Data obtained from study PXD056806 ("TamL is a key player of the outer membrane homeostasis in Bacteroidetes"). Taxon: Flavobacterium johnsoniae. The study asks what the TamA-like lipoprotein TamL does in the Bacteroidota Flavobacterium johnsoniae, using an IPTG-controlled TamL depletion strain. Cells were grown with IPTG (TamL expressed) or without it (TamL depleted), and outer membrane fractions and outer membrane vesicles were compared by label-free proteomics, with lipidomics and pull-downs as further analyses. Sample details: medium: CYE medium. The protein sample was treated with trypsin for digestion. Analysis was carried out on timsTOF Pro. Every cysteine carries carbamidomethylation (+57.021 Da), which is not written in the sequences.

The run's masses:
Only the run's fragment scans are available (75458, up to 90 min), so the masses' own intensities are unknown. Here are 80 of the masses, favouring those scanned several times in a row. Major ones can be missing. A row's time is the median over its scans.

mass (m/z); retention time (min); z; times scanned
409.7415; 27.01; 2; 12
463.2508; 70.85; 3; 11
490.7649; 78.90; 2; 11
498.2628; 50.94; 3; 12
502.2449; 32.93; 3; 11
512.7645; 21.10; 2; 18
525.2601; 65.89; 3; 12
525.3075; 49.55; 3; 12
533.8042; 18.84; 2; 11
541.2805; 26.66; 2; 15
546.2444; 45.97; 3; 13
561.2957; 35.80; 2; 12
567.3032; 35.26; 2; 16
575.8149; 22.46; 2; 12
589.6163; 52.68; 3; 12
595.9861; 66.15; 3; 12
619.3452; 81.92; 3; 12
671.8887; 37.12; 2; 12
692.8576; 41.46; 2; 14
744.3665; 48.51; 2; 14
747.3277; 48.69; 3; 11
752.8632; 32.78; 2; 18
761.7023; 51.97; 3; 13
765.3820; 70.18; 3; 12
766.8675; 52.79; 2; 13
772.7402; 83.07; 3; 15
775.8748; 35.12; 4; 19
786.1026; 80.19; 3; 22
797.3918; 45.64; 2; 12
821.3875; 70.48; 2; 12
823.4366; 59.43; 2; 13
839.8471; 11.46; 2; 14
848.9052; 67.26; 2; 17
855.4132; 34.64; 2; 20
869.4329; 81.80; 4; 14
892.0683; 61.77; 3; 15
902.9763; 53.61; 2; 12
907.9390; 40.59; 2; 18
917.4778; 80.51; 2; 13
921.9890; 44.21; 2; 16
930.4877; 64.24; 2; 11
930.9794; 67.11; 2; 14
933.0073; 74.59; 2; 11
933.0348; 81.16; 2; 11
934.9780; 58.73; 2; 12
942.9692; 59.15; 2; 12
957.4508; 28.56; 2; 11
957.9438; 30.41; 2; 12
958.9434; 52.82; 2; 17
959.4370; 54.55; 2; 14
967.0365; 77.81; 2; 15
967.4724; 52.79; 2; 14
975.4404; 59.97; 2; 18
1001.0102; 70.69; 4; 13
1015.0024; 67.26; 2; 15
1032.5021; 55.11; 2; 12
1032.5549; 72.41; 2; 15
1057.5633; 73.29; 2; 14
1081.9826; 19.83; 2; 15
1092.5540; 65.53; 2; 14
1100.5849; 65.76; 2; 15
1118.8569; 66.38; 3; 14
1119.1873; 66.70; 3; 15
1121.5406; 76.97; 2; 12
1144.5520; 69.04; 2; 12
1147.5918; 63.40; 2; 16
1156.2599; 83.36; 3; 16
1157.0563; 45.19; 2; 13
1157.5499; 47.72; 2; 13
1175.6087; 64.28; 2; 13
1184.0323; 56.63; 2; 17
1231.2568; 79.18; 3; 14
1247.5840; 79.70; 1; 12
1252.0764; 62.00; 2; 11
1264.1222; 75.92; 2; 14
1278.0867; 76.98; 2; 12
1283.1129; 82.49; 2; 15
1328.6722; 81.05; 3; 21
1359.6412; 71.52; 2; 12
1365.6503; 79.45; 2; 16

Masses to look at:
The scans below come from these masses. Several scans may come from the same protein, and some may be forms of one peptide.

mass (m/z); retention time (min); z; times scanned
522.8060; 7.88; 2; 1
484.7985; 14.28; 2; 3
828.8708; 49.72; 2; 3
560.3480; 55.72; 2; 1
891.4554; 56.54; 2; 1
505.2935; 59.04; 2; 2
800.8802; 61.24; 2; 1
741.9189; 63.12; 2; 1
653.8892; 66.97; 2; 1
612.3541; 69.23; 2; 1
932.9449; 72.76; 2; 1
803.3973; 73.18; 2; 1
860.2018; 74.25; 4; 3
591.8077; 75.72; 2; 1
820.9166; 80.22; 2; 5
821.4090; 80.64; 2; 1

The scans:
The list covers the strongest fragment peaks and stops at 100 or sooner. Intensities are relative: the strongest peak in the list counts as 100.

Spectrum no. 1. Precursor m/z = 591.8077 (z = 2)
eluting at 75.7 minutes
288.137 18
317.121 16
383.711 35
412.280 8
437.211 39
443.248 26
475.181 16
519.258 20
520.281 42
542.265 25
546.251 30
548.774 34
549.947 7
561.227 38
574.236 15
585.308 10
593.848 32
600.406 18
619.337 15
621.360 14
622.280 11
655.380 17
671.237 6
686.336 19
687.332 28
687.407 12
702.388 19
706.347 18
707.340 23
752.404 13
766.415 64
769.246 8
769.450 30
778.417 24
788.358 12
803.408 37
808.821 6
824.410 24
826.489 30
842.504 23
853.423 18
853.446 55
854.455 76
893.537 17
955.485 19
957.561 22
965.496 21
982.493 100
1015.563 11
Best candidate: SLESFVELMK, probable
Fragment annotation: y8 982.493, y6 766.415, y7 853.446, y4 520.281, y6++ 383.711, b5-H2O 546.251, y5 619.337

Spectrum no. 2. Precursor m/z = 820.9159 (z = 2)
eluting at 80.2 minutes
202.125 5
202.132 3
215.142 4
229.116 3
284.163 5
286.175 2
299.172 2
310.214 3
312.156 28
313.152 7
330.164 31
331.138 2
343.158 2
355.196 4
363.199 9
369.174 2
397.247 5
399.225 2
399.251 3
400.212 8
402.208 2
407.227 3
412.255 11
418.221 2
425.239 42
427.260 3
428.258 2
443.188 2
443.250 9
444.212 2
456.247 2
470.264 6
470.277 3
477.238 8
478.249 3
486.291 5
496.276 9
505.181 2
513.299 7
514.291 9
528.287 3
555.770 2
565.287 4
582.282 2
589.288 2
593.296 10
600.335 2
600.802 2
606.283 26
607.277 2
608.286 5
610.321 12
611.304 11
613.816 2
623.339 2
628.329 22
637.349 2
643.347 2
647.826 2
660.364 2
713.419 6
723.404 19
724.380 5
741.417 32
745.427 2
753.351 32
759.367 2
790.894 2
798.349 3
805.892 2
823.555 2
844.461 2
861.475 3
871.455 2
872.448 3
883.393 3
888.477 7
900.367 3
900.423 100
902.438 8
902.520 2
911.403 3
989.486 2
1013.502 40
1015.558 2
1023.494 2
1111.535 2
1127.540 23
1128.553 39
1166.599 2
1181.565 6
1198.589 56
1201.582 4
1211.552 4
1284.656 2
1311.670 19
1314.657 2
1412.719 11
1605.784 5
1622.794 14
Best candidate: DITIANIFFENSTR, confident
Protein: Aspartate carbamoyltransferase catalytic subunit (pyrB, A5FB79)
Fragment annotation: y7 900.423, y10 1198.589, b4-H2O 425.239, y8 1013.502, y6 753.351, b7 741.417, b3 330.164, b3-H2O 312.156, y5 606.283, y9 1127.540, b6 628.329, y11 1311.670, b7-H2O 723.404, b6-H2O 610.321, int IANI 412.255, y12 1412.719, b6-NH3 611.304, y3 363.199, b4 443.250, b5-H2O 496.276, b5 514.291, y4 477.238, b8 888.477, y10-NH3 1181.565, a7 713.419, b7-NH3 724.380, a5 486.291, y7-NH3 883.393, b2 229.116, y11-NH3++ 647.826, b8-NH3 871.455, int TIA 286.175, a6 600.335, int IAN 299.172, y9-NH3++ 555.770

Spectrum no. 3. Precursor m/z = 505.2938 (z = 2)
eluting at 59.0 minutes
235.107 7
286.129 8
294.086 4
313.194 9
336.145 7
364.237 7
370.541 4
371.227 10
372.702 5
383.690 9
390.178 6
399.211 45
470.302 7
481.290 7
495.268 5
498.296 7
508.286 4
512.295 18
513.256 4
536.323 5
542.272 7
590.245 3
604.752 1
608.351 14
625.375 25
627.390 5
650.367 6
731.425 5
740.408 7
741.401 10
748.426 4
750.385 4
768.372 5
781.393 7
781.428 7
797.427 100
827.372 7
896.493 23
Best candidate: IVGDILHSR, confident
Protein: Aspartate carbamoyltransferase catalytic subunit (pyrB, A5FB79)
Fragment annotation: y7 797.427, y3 399.211, y5 625.375, y8 896.493, y4 512.295, y5-NH3 608.351, y5++ 313.194, b5 498.296, int ILH 364.237, y6 740.408, y4-NH3 495.268, b7 748.426

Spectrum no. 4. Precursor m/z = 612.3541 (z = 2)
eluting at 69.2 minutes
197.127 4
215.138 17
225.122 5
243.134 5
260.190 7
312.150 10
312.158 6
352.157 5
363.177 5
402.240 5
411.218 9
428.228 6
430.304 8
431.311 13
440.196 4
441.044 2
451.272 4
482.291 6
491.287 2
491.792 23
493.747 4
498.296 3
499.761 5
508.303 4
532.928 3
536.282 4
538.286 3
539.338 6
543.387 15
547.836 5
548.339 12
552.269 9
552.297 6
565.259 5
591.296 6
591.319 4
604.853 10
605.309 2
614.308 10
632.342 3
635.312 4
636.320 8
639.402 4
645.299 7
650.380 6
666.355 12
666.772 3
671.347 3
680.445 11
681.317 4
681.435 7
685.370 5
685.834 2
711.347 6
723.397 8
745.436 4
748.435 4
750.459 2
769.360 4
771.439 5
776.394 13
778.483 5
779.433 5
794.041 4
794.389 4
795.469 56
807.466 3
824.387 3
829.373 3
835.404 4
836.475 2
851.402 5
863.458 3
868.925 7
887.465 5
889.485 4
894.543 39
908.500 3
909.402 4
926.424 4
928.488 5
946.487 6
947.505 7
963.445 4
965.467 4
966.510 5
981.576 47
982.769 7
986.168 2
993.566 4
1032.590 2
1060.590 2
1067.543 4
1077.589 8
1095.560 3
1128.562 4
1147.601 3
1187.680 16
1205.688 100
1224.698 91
Best candidate: ELSVDHLLGIK, confident
Protein: Aspartate carbamoyltransferase catalytic subunit (pyrB, A5FB79)
Fragment annotation: y7 795.469, y9 981.576, y8 894.543, a2 215.138, y5 543.387, b7-H2O 776.394, y6 680.445, b4-H2O 411.218, b10 1077.589, y4 430.304, y9-H2O++ 482.291, b3-H2O 312.158, b9-H2O 946.487, y10++ 547.836, b2-H2O 225.122, b2 243.134, b7 794.389, b6 681.317, b8-H2O 889.485, y9++ 491.287

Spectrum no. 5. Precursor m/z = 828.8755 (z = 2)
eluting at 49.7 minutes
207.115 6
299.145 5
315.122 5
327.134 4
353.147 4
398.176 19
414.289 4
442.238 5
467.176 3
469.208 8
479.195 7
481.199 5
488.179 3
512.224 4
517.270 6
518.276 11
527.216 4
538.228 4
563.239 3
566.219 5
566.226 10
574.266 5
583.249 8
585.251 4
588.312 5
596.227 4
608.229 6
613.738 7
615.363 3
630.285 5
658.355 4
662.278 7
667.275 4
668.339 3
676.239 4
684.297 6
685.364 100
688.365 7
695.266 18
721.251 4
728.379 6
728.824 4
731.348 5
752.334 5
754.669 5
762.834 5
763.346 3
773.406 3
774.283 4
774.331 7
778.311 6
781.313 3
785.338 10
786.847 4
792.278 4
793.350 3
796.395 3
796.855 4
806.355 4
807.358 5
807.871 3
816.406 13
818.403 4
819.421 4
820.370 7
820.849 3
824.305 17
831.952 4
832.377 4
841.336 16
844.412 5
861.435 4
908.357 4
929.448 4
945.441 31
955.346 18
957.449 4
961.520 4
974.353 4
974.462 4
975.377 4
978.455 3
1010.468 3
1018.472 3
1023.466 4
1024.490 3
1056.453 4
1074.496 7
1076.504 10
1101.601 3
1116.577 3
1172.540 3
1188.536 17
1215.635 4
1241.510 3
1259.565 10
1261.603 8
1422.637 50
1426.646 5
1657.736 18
Best candidate: AYYANEEMPAGLGDR, confident
Protein: Uncharacterized protein (Fjoh_0411, A5FMX9)
Fragment annotation: y7 685.364, y13 1422.637, y9 945.441, b3 398.176, b6-NH3 695.266, b8-NH3 955.346, b7-NH3 824.305, y11 1188.536, b7 841.336, y8 816.406, y12 1259.565, b5-NH3 566.226, b5 583.249, b4 469.208, p-NH3++ 820.370, y10 1074.496, a2 207.115, y5 517.270, y4-H2O 442.238, y12++ 630.285, y6 588.312, int YY 327.134, y14++ 793.350, y7-NH3 668.339

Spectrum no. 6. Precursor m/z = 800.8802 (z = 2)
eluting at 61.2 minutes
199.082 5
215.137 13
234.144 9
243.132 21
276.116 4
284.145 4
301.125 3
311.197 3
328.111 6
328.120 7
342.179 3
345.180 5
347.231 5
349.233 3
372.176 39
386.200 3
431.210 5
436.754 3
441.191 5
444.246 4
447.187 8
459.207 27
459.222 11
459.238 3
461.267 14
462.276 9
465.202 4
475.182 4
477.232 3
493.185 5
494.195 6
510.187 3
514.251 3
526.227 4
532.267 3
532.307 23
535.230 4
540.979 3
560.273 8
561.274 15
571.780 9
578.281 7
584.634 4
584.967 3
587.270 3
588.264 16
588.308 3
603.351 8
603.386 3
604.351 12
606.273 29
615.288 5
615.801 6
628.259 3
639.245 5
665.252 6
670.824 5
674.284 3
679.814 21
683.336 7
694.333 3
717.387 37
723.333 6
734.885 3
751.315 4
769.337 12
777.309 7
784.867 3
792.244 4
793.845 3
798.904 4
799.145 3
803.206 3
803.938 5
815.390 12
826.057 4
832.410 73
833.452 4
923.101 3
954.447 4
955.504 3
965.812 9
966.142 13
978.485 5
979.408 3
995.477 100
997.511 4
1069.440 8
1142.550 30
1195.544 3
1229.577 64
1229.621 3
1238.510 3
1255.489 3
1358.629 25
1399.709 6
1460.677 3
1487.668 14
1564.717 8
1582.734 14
Best candidate: unknown

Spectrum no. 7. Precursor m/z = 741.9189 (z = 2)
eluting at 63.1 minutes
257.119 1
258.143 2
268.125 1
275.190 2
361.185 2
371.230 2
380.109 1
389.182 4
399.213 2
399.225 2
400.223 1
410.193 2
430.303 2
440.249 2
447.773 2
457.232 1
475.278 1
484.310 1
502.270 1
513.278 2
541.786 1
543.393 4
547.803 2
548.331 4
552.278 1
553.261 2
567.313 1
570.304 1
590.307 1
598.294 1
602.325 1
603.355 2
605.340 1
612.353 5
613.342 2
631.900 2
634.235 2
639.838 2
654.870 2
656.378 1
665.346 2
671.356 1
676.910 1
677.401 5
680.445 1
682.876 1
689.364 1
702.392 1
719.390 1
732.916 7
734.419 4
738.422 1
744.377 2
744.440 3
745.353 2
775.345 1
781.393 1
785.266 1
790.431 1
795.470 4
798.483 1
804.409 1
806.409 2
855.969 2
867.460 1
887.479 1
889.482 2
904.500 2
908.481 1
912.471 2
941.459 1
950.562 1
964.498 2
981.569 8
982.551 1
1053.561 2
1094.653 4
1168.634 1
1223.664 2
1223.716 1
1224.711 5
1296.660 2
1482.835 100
Against scan 4, the neutral mass is about 259.13 Da heavier. Recurring here: that scan's y4, y5, y6, y7 and y9. Moved by the same mass: that scan's b2 to 502.270 (b4 here).
Best candidate: MKELSVDHLLGIK, confident
Protein: Aspartate carbamoyltransferase catalytic subunit (pyrB, A5FB79)
Fragment annotation: p 1482.835, y9 981.569, p-H2O++ 732.916, y11++ 612.353, b3 389.182, y7 795.470, y5 543.393, y10 1094.653, y8++ 447.773, a3 361.185, b11 1223.664, y11-H2O++ 603.355, y4 430.303, int KEL 371.230, b9 1053.561, y11 1223.716, y6 680.445, b6-NH3 671.356, b4 502.270

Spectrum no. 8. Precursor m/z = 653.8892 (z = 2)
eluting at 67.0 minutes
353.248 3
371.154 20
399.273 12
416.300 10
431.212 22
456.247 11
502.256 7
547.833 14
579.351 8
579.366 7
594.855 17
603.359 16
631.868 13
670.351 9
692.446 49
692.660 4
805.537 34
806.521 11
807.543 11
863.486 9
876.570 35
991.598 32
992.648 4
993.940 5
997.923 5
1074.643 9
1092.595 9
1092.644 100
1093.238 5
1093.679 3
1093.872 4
Best candidate: TITDAILYLKR, possible or TITDALLYLKR, possible
Protein: D-alanyl-lipoteichoic acid acyltransferase DltB, MBOAT superfamily (SAMN05444388_103291, A0A1M5L0Z0)
Fragment annotation (best match): y9 1092.644, y5 692.446, y7 876.570, y6 805.537, y8 991.598, b4 431.212, y10-NH3++ 594.855, y10++ 603.359, y3-NH3 399.273, y3 416.300, y9-H2O 1074.643, y4 579.366, b5 502.256

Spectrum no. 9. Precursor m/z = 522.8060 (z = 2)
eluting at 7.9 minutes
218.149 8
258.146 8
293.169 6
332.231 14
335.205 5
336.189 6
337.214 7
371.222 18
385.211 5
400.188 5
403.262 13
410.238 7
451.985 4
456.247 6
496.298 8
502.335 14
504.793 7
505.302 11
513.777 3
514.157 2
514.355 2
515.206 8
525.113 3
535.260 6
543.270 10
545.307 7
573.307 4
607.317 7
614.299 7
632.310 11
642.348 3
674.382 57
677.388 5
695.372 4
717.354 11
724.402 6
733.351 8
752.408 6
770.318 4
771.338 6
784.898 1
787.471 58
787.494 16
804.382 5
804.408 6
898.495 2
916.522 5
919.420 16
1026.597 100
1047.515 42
Best candidate: EKLGDVAGKK, confident
Protein: Aspartate carbamoyltransferase catalytic subunit (pyrB, A5FB79)
Fragment annotation: y8 787.471, y7 674.382, b3 371.222, y5 502.335, y3 332.231, y4 403.262, b5 543.270, b2 258.146, b4-H2O 410.238, b8-H2O 752.408, int LGDV 385.211, b7-H2O 695.372, b6 642.348, b9 898.495

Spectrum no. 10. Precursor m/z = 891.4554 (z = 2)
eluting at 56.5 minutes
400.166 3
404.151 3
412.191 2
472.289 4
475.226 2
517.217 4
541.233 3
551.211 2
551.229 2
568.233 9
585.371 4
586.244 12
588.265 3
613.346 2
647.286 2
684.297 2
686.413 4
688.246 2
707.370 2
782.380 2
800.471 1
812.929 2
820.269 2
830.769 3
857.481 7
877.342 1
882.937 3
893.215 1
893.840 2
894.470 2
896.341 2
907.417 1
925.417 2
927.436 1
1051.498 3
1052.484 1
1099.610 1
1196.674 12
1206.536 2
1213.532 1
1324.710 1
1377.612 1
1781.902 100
Best candidate: LNDNEYAEIIAIFEK, possible
Protein: Helix-turn-helix domain-containing protein (SAMN05444388_11913, A0A1M5VQ71), if the peptide is right
Fragment annotation: p 1781.902, b5 586.244, y10 1196.674, b5-H2O 568.233, p-NH3++ 882.937

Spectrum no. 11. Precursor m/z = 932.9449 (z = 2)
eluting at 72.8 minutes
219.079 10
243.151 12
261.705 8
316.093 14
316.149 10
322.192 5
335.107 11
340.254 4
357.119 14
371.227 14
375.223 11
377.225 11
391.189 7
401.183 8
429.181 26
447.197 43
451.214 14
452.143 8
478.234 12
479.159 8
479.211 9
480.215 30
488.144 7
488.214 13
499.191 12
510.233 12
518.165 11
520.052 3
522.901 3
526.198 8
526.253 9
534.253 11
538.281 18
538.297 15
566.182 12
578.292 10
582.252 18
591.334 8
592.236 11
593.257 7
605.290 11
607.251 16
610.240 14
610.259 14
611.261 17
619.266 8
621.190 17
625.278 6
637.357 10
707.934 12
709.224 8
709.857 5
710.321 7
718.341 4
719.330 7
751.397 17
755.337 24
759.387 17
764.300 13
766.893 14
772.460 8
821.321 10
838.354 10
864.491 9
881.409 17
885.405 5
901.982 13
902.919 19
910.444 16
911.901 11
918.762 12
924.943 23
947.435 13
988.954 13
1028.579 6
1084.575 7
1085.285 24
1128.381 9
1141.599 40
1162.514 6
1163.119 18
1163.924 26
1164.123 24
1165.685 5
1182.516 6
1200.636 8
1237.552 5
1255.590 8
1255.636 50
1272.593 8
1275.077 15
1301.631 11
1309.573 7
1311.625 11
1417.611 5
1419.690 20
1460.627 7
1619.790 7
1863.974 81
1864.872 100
Best candidate: MDSLYNGGYINVYDIK, confident
Protein: Uncharacterized protein (Fjoh_4371, A5FBP5)
Fragment annotation: y11 1255.636, b4 447.197, y10 1141.599, b4-H2O 429.181, y4 538.281, y6 751.397, b3-H2O 316.093, b5 610.259, b7-NH3 764.300, int SLYN 478.234, b5-H2O 592.236, y3 375.223, y5 637.357, b8-NH3 821.321, b8 838.354, a2 219.079, y7 864.491, y9 1084.575, b12-H2O 1309.573, y12++ 709.857

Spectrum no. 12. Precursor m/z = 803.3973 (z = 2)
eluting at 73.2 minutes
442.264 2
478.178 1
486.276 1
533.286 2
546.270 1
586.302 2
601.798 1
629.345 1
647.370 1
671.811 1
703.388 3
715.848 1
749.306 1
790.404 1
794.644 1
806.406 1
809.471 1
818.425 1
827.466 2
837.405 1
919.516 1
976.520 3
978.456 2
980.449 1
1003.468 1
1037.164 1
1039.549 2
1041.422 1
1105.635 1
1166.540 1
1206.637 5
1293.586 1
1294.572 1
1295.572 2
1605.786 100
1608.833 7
Best candidate: KALEWCDVANMLR, probable
Protein: Aspartate carbamoyltransferase catalytic subunit (pyrB, A5FB79)
Fragment annotation: p 1605.786, y6 703.388, y8 978.456, b4 442.264, y4 533.286, y7 818.425, y10 1293.586

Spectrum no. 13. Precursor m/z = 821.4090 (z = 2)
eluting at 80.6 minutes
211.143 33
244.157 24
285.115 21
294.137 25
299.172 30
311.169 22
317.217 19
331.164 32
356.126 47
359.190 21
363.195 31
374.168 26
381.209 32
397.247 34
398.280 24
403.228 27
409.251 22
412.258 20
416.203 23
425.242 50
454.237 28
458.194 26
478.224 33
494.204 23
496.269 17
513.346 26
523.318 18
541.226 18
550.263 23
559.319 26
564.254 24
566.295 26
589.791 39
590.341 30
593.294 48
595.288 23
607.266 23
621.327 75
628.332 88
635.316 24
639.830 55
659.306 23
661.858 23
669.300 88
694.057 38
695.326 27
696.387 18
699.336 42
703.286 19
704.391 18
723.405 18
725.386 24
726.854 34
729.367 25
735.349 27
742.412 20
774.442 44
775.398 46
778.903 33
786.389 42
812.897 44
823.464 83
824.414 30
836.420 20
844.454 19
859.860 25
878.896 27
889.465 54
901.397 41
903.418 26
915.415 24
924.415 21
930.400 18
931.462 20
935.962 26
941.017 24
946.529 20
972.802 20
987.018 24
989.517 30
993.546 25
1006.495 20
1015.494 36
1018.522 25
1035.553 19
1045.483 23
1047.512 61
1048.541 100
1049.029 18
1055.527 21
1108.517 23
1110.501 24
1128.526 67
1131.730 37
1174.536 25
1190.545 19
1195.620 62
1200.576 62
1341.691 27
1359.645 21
Against scan 2, the neutral mass is about 0.99 Da heavier. Recurring here: scan 2's b6 and y3. Moved by the same mass: that scan's y4 to 478.224, y5 to 607.266, y7 to 901.397, y9 to 1128.526.
Best candidate: DITIANIFFEN[+0.9840]STR, possible
Protein: Aspartate carbamoyltransferase catalytic subunit (pyrB, A5FB79), if the peptide is right
Fragment annotation: b6 628.332, y9 1128.526, b4-H2O 425.242, p-NH3++ 812.897, y7 901.397, y4 478.224, y3 363.195, b9-NH3 1018.522, y9-H2O 1110.501, y5 607.266, b9 1035.553, b7-H2O 723.405, b5-H2O 496.269

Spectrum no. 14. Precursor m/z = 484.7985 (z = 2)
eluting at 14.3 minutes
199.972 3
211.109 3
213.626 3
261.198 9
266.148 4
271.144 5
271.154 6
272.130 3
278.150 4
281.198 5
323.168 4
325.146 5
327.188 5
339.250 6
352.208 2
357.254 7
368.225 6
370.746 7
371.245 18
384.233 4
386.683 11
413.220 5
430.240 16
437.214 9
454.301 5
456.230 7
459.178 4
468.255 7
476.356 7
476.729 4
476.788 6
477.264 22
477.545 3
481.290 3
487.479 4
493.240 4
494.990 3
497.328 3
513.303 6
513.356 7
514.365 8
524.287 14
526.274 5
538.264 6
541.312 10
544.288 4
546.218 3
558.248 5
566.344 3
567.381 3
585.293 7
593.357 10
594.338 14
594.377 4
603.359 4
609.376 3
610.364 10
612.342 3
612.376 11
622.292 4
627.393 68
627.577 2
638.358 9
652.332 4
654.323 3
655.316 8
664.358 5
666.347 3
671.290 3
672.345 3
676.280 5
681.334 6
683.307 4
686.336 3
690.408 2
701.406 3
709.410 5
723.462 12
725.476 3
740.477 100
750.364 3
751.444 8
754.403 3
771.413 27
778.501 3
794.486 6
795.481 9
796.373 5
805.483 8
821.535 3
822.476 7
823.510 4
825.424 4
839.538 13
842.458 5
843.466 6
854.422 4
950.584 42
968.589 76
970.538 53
Best candidate: EVINRPIK, confident
Protein: Aspartate carbamoyltransferase catalytic subunit (pyrB, A5FB79)
Fragment annotation: y6 740.477, p 968.589, y5 627.393, b5-H2O 594.338, y7 839.538, y6-NH3 723.462, y5-NH3 610.364, y4 513.356, b7 822.476, y6++ 370.746, y3 357.254, a7 794.486, b6 709.410, int INR 384.233, b5 612.342, int INRP 481.290, b2-H2O 211.109
Looks chimeric with: KAVQNPWK, charge 2, m/z 485.78; its peaks: b5 541.312, y4 544.288, b6 638.358, y5 672.345, y6 771.413

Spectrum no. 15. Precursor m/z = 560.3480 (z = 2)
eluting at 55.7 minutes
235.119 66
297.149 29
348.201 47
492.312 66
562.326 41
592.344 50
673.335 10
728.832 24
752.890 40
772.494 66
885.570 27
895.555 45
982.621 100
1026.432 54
Best candidate: HPIVNLSVLK, probable
Protein: MFS transporter, DHA2 family, multidrug resistance protein (SAMN05444388_102478, A0A1M6WX80)
Fragment annotation: y9 982.621, b2 235.119, y7 772.494, b3 348.201, y8 885.570

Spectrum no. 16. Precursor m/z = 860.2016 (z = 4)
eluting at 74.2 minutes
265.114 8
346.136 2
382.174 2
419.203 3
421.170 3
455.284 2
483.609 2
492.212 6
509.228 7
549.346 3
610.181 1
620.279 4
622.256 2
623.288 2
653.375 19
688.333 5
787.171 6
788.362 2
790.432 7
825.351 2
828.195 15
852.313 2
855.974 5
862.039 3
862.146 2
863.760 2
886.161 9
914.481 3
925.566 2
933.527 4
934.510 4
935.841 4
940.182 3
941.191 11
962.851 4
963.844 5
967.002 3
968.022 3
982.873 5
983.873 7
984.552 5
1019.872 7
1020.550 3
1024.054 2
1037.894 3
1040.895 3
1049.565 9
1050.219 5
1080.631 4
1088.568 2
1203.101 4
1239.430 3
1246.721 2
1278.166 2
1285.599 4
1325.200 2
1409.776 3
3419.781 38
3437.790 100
Best candidate: EYAQQYGVDKPLLDSLNKEIVIMHPGPINR, possible
Protein: Aspartate carbamoyltransferase catalytic subunit (pyrB, A5FB79), if the peptide is right
Fragment annotation: p 3437.790, y6 653.375, a2 265.114, y7 790.432, b4 492.212, b12-NH3++ 688.333, y26+++ 982.873, b5 620.279, y25+++ 940.182, y25++ 1409.776, b3-H2O 346.136, b29+++ 1088.568, y11 1246.721

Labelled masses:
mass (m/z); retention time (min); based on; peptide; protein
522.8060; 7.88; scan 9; EKLGDVAGKK; pyrB
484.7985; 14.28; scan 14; EVINRPIK; pyrB
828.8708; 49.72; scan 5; AYYANEEMPAGLGDR; Uncharacterized protein (A5FMX9)
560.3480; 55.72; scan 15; HPIVNLSVLK; MFS transporter, DHA2 family, multidrug resistance protein (A0A1M6WX80)
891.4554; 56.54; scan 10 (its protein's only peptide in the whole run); LNDNEYAEIIAIFEK (uncertain); Helix-turn-helix domain-containing protein (A0A1M5VQ71), if the peptide is right (rests on one peptide)
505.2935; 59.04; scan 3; IVGDILHSR; pyrB
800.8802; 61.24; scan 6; unknown; -
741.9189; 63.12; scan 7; MKELSVDHLLGIK; pyrB
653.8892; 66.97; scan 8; TITDAILYLKR (I or L uncertain); D-alanyl-lipoteichoic acid acyltransferase DltB, MBOAT superfamily (A0A1M5L0Z0)
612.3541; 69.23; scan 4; ELSVDHLLGIK; pyrB
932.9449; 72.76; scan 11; MDSLYNGGYINVYDIK; Uncharacterized protein (A5FBP5)
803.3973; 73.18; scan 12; KALEWCDVANMLR; pyrB
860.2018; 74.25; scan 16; EYAQQYGVDKPLLDSLNKEIVIMHPGPINR (uncertain); pyrB, if the peptide is right
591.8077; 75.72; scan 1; SLESFVELMK; -
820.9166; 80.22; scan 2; DITIANIFFENSTR; pyrB
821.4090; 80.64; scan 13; DITIANIFFEN[+0.9840]STR (uncertain); pyrB, if the peptide is right

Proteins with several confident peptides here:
- Scans 2, 3, 4, 7, 9, 12 and 14: 7 peptides of Aspartate carbamoyltransferase catalytic subunit (pyrB, A5FB79). These scans cover residues 1-13, 32-39, 46-59, 150-159, 162-170 and 212-224 of its 308 residues. Scans 13 and 16 may belong here too.